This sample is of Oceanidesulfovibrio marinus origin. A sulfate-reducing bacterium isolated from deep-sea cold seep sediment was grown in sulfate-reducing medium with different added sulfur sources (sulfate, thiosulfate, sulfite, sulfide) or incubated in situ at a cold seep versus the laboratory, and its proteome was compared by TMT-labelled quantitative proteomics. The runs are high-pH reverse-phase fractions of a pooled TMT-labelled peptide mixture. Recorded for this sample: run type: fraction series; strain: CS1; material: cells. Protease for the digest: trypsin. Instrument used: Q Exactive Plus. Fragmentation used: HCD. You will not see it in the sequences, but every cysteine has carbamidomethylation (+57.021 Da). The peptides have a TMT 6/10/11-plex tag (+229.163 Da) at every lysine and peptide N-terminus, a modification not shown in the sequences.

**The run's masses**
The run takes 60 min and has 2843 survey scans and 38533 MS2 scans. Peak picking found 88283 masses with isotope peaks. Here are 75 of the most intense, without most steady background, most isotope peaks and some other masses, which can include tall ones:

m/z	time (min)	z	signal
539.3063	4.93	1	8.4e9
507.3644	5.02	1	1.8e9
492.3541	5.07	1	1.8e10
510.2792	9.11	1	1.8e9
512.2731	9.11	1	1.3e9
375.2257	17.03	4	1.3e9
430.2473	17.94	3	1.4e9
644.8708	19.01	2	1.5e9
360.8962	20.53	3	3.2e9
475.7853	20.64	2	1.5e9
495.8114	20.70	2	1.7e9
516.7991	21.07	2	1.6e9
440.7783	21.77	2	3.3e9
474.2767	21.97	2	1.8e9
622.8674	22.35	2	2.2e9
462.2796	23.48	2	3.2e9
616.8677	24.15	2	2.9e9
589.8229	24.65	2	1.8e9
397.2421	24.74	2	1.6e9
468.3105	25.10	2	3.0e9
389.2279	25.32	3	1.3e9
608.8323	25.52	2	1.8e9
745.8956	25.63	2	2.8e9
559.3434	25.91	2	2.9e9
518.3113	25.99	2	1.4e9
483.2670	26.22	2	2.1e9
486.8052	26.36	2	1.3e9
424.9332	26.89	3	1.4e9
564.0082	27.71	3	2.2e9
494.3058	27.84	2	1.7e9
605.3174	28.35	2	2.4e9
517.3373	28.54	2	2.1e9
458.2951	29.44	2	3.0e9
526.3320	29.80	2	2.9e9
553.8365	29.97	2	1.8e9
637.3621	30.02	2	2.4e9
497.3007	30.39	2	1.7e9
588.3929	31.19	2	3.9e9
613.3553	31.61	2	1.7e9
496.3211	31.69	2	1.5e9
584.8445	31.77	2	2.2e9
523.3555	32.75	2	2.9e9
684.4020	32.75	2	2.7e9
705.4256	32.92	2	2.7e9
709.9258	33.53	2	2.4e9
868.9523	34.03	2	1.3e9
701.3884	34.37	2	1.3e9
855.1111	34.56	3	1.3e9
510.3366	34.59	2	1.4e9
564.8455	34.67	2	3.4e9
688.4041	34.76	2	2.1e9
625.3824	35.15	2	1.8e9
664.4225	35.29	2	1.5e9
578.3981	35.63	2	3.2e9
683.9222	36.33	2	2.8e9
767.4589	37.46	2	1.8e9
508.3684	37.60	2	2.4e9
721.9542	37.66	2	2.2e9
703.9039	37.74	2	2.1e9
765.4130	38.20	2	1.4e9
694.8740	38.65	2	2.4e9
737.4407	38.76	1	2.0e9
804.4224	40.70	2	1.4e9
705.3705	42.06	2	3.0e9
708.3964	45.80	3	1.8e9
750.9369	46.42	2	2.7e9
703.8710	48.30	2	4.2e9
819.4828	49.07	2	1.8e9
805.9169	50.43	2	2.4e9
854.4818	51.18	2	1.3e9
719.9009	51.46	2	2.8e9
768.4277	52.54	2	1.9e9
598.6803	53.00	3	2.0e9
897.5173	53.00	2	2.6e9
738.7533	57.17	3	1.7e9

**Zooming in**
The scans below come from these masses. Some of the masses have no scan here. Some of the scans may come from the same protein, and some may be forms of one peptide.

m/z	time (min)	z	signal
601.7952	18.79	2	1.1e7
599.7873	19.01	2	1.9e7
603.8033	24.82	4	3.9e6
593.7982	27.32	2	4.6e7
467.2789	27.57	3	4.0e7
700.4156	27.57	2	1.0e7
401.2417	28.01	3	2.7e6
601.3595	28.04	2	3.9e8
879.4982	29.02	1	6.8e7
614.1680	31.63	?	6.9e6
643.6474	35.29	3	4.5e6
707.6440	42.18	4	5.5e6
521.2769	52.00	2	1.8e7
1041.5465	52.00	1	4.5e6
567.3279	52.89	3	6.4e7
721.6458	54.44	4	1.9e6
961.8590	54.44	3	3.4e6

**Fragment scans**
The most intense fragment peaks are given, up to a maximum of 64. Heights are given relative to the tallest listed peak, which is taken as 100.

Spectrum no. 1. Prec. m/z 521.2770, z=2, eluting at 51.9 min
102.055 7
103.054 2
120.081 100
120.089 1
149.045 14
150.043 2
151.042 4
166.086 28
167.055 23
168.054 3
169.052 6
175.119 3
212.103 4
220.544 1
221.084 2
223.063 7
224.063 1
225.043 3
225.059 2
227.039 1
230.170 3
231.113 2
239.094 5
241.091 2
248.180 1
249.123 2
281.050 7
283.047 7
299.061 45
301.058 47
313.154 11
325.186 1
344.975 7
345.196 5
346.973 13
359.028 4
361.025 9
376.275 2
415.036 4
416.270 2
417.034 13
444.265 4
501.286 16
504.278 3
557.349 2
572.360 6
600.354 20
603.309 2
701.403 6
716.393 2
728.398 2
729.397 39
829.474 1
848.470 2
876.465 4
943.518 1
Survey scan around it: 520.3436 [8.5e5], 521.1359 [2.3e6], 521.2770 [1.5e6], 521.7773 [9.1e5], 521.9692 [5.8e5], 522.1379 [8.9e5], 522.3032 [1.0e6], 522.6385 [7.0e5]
Sequences that fit:
  DVGVEFF [0.98]
From: Aminotransferase (DQK91_00465, A0A6P1ZKY0)
Peaks accounted for:
imm. E 102.055
imm. F 120.081
y1 166.086
intact tag 230.170
y2 313.154
b1 345.196
a2 416.270
b2 444.265
b3 501.286
a4 572.360
b4 600.354
a5 701.403
b5 729.397
a6 848.470
b6 876.465

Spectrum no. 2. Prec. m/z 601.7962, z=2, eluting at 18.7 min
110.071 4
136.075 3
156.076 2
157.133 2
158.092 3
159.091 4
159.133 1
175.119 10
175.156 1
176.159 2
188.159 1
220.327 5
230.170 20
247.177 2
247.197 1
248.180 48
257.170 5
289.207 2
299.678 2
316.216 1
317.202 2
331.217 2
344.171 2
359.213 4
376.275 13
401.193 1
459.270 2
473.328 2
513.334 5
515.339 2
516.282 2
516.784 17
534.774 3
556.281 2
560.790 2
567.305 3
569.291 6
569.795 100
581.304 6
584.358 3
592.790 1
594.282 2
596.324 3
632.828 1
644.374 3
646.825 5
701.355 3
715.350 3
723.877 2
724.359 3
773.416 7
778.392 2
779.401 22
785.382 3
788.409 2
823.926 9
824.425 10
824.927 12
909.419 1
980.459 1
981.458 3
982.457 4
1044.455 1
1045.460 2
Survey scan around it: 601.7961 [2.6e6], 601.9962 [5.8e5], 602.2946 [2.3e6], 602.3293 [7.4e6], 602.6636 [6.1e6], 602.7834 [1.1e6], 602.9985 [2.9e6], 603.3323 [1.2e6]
Sequences that fit:
  SYSM[Oxidation]AGWR [0.90]
From: Aminotransferase (DQK91_00465, A0A6P1ZKY0)
Peaks accounted for:
imm. Y 136.075
y1-NH3 158.092
imm. W 159.091
y1 175.119
intact tag 230.170
a1 289.207
b1 317.202
y2-NH3 344.171
y3-NH3 401.193
b3 567.305
prec-CH4SO++ 569.795
prec-H2O++ 592.790
b6-CH4SO 778.392
b5 785.382

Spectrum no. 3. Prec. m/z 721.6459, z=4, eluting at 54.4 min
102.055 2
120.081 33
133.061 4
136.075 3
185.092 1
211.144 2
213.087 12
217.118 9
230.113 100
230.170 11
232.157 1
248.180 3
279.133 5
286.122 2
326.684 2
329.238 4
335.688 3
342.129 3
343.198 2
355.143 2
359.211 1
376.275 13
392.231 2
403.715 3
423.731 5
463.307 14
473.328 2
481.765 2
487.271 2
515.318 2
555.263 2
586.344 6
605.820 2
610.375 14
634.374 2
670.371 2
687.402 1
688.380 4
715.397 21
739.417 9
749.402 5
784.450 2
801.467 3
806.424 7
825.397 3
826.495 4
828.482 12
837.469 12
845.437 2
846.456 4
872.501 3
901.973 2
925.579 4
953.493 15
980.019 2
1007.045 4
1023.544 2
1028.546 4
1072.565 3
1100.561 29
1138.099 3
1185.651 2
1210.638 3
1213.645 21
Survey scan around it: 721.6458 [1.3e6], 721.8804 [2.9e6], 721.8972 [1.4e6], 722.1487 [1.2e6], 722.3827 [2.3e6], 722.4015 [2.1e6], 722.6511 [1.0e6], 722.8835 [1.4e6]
Sequences that fit:
  VWAEIPDEFKPMGSVEFSK [0.99]
From: Aminotransferase (DQK91_00465, A0A6P1ZKY0)
Peaks accounted for:
imm. E 102.055
imm. F 120.081
intact tag 230.170
y2++ 232.157
PMG internal 286.122
b1 329.238
PDE internal 342.129
y1 376.275
y2 463.307
b2 515.318
y9++ 605.820
y3 610.375
EFK internal 634.374
a4 687.402
b4 715.397
y4 739.417
DEFK internal 749.402
y10++ 784.450
b5 828.482
b10++ 837.469
PDEFK internal 846.456
b13++ 980.019
b14++ 1023.544
y14++ 1028.546
y9 1210.638

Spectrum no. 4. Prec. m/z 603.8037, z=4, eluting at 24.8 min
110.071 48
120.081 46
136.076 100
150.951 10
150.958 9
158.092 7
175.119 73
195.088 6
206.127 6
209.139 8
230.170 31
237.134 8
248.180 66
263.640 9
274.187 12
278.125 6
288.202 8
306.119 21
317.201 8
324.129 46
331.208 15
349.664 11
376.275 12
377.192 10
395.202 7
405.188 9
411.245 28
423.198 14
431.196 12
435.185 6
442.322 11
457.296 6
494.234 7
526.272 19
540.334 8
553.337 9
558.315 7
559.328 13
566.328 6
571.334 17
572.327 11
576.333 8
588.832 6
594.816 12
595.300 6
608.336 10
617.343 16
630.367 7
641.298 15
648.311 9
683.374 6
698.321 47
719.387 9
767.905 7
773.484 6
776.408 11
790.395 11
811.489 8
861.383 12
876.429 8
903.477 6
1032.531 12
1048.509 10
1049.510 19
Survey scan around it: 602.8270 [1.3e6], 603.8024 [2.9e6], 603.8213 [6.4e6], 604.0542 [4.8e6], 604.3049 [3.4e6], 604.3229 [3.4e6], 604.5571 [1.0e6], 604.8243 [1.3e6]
Sequences that fit:
  EGHVAVSPGLGFGNYGDDHVR [0.99]
From: Aminotransferase (DQK91_00465, A0A6P1ZKY0)
Peaks accounted for:
imm. H 110.071
imm. F 120.081
imm. Y 136.076
y1-NH3 158.092
y1 175.119
GH internal 195.088
y3++ 206.127
HV-CO internal 209.139
intact tag 230.170
HV internal 237.134
y4++ 263.640
y2 274.187
y6++ 349.664
y3 411.245
y7++ 431.196
y4 526.272
b10++ 588.832
b11-H2O++ 608.336
b11++ 617.343
y5 641.298
y6 698.321
b13++ 719.387
b14++ 776.408
y7 861.383

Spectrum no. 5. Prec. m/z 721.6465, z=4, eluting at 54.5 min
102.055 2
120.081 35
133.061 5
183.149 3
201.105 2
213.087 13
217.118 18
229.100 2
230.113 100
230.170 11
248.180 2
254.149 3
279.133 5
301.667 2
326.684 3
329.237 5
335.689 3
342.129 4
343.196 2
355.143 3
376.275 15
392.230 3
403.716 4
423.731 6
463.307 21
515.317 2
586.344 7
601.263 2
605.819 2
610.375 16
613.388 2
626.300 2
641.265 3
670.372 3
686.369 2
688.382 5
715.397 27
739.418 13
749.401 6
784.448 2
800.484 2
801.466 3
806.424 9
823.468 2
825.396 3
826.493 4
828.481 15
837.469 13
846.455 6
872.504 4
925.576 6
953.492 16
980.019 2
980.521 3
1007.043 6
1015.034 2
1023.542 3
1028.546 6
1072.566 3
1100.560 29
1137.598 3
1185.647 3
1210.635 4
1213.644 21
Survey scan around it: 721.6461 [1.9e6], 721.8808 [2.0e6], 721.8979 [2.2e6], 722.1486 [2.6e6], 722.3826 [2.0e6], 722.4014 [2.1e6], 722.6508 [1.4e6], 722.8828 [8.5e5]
The same precursor as scan 3 and at about the same time. Recurring here: that scan's y1, y2, y3, y4, y9, y9++, y10++ and y14++.
Sequences that fit:
  VWAEIPDEFKPMGSVEFSK [0.99]
From: Aminotransferase (DQK91_00465, A0A6P1ZKY0)
Peaks accounted for:
imm. E 102.055
imm. F 120.081
intact tag 230.170
b1 329.237
PDE internal 342.129
y1 376.275
y2 463.307
b2 515.317
PMGSVE internal 601.263
y9++ 605.819
y3 610.375
b4 715.397
y4 739.418
DEFK internal 749.401
y10++ 784.448
a5 800.484
b5 828.481
b10++ 837.469
PDEFK internal 846.455
b13++ 980.019
b13++ M+1 980.521
b14-NH3++ 1015.034
b14++ 1023.542
y14++ 1028.546
b16++ 1137.598
y9 1210.635

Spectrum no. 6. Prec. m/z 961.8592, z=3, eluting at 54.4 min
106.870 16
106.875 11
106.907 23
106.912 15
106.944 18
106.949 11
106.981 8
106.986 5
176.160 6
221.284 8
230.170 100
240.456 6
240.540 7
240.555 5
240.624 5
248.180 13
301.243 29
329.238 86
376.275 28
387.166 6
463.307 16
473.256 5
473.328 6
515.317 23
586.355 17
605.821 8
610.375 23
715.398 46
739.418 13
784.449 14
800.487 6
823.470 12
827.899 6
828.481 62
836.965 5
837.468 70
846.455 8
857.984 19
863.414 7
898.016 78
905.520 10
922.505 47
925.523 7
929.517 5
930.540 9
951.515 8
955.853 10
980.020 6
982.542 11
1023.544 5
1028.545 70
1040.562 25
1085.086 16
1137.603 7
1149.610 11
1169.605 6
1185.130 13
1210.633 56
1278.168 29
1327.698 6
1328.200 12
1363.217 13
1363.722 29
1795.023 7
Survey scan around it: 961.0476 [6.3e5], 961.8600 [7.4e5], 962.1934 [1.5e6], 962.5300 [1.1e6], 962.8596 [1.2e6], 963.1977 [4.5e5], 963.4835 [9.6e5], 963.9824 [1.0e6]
Same neutral mass as scan 5, at another charge and at about the same time. Recurring here: that scan's y1, y2, y3, y4, y9, y9++, y10++ and y14++.
Sequences that fit:
  VWAEIPDEFKPMGSVEFSK [0.99]
From: Aminotransferase (DQK91_00465, A0A6P1ZKY0)
Peaks accounted for:
intact tag 230.170
a1 301.243
b1 329.238
y1 376.275
WAE internal 387.166
y2 463.307
b2 515.317
b3 586.355
y9++ 605.821
y3 610.375
b4 715.398
y4 739.418
y10++ 784.449
a5 800.487
b5 828.481
b10++ 837.468
PDEFK internal 846.455
y11++ 857.984
y12++ 922.505
b12++ 951.515
prec-H2O+++ 955.853
b13++ 980.020
y7 982.542
b14++ 1023.544
y14++ 1028.545
b7 1040.562
y15++ 1085.086
b16++ 1137.603
y16++ 1149.610
b8 1169.605
y17++ 1185.130
y9 1210.633
y18++ 1278.168

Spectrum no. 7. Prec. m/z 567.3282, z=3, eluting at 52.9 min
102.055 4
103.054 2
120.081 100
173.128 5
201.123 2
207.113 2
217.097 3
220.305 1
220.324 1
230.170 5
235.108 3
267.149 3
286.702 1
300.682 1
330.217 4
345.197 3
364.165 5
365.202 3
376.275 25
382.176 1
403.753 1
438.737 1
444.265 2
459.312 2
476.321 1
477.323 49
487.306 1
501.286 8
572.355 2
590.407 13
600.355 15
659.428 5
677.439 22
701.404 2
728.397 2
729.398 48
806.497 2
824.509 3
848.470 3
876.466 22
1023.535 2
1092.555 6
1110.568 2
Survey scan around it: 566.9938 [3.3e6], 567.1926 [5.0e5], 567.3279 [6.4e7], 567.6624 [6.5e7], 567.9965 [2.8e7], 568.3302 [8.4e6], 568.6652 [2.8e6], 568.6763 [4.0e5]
Relative to scan 1, this peptide measures about 658.42 Da heavier. Shared peaks include that scan's b1, b2, b3, b4, b5 and b6. Shifted by that mass: that scan's y1 to 824.509 (y5 here).
Sequences that fit:
  DVGVEFFSLTK [0.99]
From: Aminotransferase (DQK91_00465, A0A6P1ZKY0)
Peaks accounted for:
imm. E 102.055
imm. F 120.081
SL-CO internal 173.128
SL internal 201.123
FS-CO internal 207.113
FS-H2O internal 217.097
intact tag 230.170
FS internal 235.108
y3-H2O++ 286.702
y4-H2O++ 330.217
b1 345.197
FFS-H2O internal 364.165
y1 376.275
FFS internal 382.176
y5-H2O++ 403.753
b2 444.265
y2-H2O 459.312
y2 477.323
b3 501.286
y3 590.407
b4 600.355
y4-H2O 659.428
y4 677.439
a5 701.404
b5 729.398
y5-H2O 806.497
y5 824.509
a6 848.470
b6 876.466
b7 1023.535
b8-H2O 1092.555
b8 1110.568

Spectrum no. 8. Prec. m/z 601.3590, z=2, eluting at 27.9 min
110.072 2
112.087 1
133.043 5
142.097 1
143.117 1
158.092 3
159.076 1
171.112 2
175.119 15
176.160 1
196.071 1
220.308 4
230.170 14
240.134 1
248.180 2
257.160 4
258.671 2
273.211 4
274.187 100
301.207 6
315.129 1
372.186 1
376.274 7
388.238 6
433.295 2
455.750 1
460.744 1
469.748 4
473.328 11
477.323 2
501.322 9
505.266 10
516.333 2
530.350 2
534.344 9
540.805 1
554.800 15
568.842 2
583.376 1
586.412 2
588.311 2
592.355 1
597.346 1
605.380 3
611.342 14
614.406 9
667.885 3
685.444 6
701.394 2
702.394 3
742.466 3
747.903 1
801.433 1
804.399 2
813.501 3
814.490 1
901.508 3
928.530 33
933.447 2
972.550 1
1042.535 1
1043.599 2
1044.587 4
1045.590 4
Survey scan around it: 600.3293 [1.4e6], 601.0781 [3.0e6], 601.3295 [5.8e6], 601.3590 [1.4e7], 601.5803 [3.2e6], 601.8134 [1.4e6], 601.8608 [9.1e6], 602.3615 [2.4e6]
Sequences that fit:
  ASIIAGADVR [0.99]
From: Aminotransferase (DQK91_00465, A0A6P1ZKY0)
Peaks accounted for:
imm. R-NH3 112.087
y1-NH3 158.092
y1 175.119
intact tag 230.170
y2-NH3 257.160
a1 273.211
y2 274.187
b1 301.207
AGAD internal 315.129
y3-NH3 372.186
b2 388.238
a3 473.328
b3 501.322
a4 586.412
y6 588.311
prec-H2O++ 592.355
b4 614.406
b5 685.444
y7 701.394
b6 742.466
b7 813.501
y9 901.508
b8 928.530

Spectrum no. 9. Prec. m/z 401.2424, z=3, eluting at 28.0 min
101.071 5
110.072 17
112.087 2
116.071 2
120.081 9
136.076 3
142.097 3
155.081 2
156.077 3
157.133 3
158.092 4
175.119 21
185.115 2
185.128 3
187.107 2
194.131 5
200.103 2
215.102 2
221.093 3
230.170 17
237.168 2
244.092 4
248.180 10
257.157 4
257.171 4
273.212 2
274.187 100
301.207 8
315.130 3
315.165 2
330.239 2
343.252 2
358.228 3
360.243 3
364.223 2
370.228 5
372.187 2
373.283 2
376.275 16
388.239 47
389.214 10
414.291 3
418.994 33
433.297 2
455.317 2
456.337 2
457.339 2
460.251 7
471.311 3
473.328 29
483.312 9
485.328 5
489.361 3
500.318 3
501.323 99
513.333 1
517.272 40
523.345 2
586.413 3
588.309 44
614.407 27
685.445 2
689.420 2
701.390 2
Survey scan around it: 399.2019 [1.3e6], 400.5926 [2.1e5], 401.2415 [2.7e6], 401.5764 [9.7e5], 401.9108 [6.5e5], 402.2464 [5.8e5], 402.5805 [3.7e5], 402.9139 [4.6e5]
The same neutral mass as scan 8, in a different charge state and at about the same time. The peaks in common include scan 8's b2, b3, b4, b5, y1, y2, y6 and y7.
Sequences that fit:
  ASIIAGADVR [0.99]
From: Aminotransferase (DQK91_00465, A0A6P1ZKY0)
Peaks accounted for:
imm. R-NH3 112.087
IA-CO internal 157.133
y1-NH3 158.092
y1 175.119
IA internal 185.128
DV-CO internal 187.107
AGA internal 200.103
DV internal 215.102
intact tag 230.170
GAD internal 244.092
y2-NH3 257.157
a1 273.212
y2 274.187
b1 301.207
AGAD internal 315.130
a2 360.243
b2-H2O 370.228
y3-NH3 372.187
b2 388.239
y3 389.214
y4 460.251
a3 473.328
b3-H2O 483.312
b3 501.323
y5 517.272
a4 586.413
y6 588.309
b4 614.407
b5 685.445
y7 701.390

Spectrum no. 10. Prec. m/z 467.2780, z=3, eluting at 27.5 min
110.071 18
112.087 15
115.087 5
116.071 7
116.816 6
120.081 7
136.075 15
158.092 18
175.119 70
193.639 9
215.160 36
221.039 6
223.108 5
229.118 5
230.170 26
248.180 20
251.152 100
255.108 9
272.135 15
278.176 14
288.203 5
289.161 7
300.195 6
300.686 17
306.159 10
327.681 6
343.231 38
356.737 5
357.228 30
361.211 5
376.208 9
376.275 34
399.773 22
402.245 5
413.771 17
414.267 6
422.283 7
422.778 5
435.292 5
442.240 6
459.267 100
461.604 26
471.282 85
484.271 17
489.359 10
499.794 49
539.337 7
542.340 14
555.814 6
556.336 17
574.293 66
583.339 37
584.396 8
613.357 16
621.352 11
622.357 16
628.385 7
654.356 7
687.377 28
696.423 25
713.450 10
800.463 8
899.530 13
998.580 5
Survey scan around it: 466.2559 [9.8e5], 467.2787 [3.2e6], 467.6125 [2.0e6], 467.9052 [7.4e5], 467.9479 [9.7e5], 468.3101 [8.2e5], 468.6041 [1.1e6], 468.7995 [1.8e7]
Sequences that fit:
  RDVLIDGLNR [0.99]
From: Aminotransferase (DQK91_00465, A0A6P1ZKY0)
Peaks accounted for:
imm. R-NH3 112.087
y1-NH3 158.092
y1 175.119
b1++ 193.639
ID internal 229.118
intact tag 230.170
b2++ 251.152
y2-NH3 272.135
y2 289.161
b3++ 300.686
b4++ 357.228
y3 402.245
b5++ 413.771
y4-NH3 442.240
y4 459.267
prec-NH3+++ 461.604
b6++ 471.282
b2-NH3 484.271
b7++ 499.794
b8++ 556.336
y5 574.293
b3-NH3 583.339
b9++ 613.357
y6 687.377
b4-NH3 696.423
b4 713.450
y7 800.463
y8 899.530
b7 998.580

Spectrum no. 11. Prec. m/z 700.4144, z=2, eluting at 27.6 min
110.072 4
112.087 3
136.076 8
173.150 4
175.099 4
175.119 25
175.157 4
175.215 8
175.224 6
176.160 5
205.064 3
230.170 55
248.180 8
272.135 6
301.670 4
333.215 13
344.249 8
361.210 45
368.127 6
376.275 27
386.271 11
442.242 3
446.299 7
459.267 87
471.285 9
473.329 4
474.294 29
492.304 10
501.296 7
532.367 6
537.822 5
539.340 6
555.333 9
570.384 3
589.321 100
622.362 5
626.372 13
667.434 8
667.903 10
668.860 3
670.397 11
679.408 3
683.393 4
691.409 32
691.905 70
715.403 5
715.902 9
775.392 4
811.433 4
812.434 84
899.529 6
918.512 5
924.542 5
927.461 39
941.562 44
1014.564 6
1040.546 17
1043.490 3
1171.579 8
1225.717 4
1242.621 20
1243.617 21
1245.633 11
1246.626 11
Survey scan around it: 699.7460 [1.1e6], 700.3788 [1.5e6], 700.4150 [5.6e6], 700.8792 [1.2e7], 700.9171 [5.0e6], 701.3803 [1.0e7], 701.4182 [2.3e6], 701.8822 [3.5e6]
The same neutral mass as scan 10, at another charge and at about the same time. Recurring here: scan 10's b6++, y1, y4 and y8.
Sequences that fit:
  RDVLIDGLNR [0.90]
From: Aminotransferase (DQK91_00465, A0A6P1ZKY0)
Peaks accounted for:
imm. R-NH3 112.087
y1 175.119
intact tag 230.170
y2-NH3 272.135
b1 386.271
y4-NH3 442.242
y4 459.267
b6++ 471.285
b2 501.296
prec-H2O++ 691.409
prec-NH3++ 691.905
y8 899.529
b6-NH3 924.542
b6 941.562
y9 1014.564
b9 1225.717

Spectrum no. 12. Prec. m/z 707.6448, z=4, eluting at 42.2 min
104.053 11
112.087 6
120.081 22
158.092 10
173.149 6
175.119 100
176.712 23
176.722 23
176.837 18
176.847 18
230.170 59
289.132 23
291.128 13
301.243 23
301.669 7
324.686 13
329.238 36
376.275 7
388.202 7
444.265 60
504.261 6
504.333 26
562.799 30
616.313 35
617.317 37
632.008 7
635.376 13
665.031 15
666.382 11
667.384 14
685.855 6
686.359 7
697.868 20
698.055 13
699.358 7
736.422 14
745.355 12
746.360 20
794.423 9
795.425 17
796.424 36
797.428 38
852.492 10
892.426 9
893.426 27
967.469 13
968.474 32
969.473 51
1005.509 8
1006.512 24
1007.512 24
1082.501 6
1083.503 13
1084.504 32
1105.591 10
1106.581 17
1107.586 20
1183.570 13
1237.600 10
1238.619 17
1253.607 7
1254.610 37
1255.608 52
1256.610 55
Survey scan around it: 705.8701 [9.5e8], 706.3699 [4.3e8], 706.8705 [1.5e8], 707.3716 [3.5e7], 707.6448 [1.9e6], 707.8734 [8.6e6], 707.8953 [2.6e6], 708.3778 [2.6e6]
Sequences that fit:
  RFDVYVDPDKEAVVTMGAK [0.99]
From: Aminotransferase (DQK91_00465, A0A6P1ZKY0)
Peaks accounted for:
imm. M 104.053
imm. R-NH3 112.087
imm. F 120.081
intact tag 230.170
b3++ 324.686
y1 376.275
y3 504.333
b7++ 562.799
b12+++ 632.008
y4 635.376
b13+++ 665.031
b14+++ 698.055
y5 736.422
b17+++ 794.423
y12++ 852.492
b7-H2O 1106.581
b7-H2O M+1 1107.586

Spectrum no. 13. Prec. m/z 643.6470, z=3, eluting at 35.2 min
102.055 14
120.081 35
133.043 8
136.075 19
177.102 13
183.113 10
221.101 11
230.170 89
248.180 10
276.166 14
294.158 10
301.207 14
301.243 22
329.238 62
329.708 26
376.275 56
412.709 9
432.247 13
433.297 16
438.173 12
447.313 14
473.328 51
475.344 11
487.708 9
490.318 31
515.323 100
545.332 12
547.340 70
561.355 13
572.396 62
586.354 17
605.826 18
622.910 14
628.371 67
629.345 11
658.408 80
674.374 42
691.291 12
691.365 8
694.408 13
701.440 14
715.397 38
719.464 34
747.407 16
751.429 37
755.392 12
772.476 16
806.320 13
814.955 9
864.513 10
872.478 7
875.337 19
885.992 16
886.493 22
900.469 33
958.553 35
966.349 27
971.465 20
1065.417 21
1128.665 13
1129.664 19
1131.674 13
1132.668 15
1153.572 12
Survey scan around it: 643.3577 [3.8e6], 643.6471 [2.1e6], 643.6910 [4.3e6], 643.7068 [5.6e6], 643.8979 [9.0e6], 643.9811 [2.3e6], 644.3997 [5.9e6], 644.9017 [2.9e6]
Sequences that fit:
  DEGCDCVLGFGGGK [0.99]
From: Glycerol dehydrogenase (DQK91_18100, A0A6P1ZBV2)
Peaks accounted for:
imm. E 102.055
imm. F 120.081
imm. C(cam) 133.043
intact tag 230.170
y1 376.275
y2 433.297
y3 490.318
y4 547.340
b4 691.291
y5 694.408
y6 751.429
b5 806.320
y7 864.513
b6 966.349
b7 1065.417
Likely co-fragmented peptide: VWAEPVK, 2+, precursor 643.90. Ions: y2 475.344, y3 572.396, b3 586.354, y4 701.440, b4 715.397, y5 772.476, y6 958.553

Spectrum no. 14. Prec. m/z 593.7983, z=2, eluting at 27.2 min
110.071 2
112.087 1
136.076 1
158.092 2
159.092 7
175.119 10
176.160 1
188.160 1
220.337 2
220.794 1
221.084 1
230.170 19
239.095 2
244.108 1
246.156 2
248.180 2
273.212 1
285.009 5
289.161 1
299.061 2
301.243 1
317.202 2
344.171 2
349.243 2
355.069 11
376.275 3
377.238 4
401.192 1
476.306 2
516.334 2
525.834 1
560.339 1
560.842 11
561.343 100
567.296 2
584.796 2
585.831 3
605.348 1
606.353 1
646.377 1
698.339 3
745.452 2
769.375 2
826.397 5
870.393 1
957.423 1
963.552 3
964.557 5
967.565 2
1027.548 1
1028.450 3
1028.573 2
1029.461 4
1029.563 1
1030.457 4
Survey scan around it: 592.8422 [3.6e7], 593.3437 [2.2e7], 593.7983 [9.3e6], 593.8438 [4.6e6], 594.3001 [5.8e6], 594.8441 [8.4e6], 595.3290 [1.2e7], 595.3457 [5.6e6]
Relative to scan 2, this peptide measures about 16.00 Da lighter. The peaks in common include scan 2's b1, b3 and y1. Shifted by that mass: scan 2's b5 to 769.375.
Sequences that fit:
  SYSMAGWR [0.99]
From: Aminotransferase (DQK91_00465, A0A6P1ZKY0)
Peaks accounted for:
imm. R-NH3 112.087
imm. Y 136.076
y1-NH3 158.092
imm. W 159.092
y1 175.119
intact tag 230.170
b1 317.202
y2-NH3 344.171
y3-NH3 401.192
b3 567.296
prec-H2O++ 584.796
b4 698.339
b5 769.375
b6 826.397
y7 870.393

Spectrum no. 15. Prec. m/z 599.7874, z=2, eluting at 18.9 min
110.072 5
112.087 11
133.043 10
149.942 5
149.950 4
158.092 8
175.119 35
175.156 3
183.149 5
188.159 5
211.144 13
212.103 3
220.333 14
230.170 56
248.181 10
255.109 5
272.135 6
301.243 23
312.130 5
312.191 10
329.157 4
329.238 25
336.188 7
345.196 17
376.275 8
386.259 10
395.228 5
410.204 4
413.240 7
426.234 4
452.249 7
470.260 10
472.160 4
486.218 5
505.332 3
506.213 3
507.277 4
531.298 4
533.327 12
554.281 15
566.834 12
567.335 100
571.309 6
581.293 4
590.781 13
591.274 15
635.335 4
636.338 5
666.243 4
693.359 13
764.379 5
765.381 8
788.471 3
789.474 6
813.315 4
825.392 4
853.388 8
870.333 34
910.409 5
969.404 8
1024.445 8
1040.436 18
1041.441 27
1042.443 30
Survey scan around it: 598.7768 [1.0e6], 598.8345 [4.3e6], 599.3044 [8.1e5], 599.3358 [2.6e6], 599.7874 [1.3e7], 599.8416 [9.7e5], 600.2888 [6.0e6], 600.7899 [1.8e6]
Sequences that fit:
  VGFCCGNR [0.99]
From: Aminotransferase (DQK91_00465, A0A6P1ZKY0)
Peaks accounted for:
imm. R-NH3 112.087
imm. C(cam) 133.043
y1-NH3 158.092
y1 175.119
intact tag 230.170
y2-NH3 272.135
a1 301.243
y3-NH3 329.157
b1 329.238
b2 386.259
a3 505.332
y4 506.213
b3 533.327
prec-H2O++ 590.781
prec-NH3++ 591.274
y5 666.243
b4 693.359
y6 813.315
a5 825.392
b5 853.388
y7 870.333
b6 910.409
b7 1024.445

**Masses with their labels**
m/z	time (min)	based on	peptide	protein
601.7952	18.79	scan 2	SYSM[Oxidation]AGWR	Aminotransferase (A0A6P1ZKY0)
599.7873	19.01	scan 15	VGFCCGNR	Aminotransferase (A0A6P1ZKY0)
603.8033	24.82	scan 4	EGHVAVSPGLGFGNYGDDHVR	Aminotransferase (A0A6P1ZKY0)
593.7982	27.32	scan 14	SYSMAGWR	Aminotransferase (A0A6P1ZKY0)
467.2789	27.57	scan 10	RDVLIDGLNR	Aminotransferase (A0A6P1ZKY0)
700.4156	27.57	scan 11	RDVLIDGLNR	Aminotransferase (A0A6P1ZKY0)
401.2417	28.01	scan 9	ASIIAGADVR	Aminotransferase (A0A6P1ZKY0)
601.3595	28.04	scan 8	ASIIAGADVR	Aminotransferase (A0A6P1ZKY0)
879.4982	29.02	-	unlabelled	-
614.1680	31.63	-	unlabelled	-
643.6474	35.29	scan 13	DEGCDCVLGFGGGK	Glycerol dehydrogenase (A0A6P1ZBV2)
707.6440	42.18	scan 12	RFDVYVDPDKEAVVTMGAK	Aminotransferase (A0A6P1ZKY0)
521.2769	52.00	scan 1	DVGVEFF	Aminotransferase (A0A6P1ZKY0)
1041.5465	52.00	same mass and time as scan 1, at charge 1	DVGVEFF	Aminotransferase (A0A6P1ZKY0)
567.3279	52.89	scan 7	DVGVEFFSLTK	Aminotransferase (A0A6P1ZKY0)
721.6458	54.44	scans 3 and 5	VWAEIPDEFKPMGSVEFSK	Aminotransferase (A0A6P1ZKY0)
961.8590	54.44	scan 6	VWAEIPDEFKPMGSVEFSK	Aminotransferase (A0A6P1ZKY0)

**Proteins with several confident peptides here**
- Scans 1, 2, 3, 4, 5, 6, 7, 8, 9, 10, 11, 12, 14 and 15: 9 peptides of Aminotransferase (DQK91_00465, A0A6P1ZKY0). These scans cover residues 86-104, 134-143, 230-256, 303-312, 326-344 and 349-369 of its 398 residues.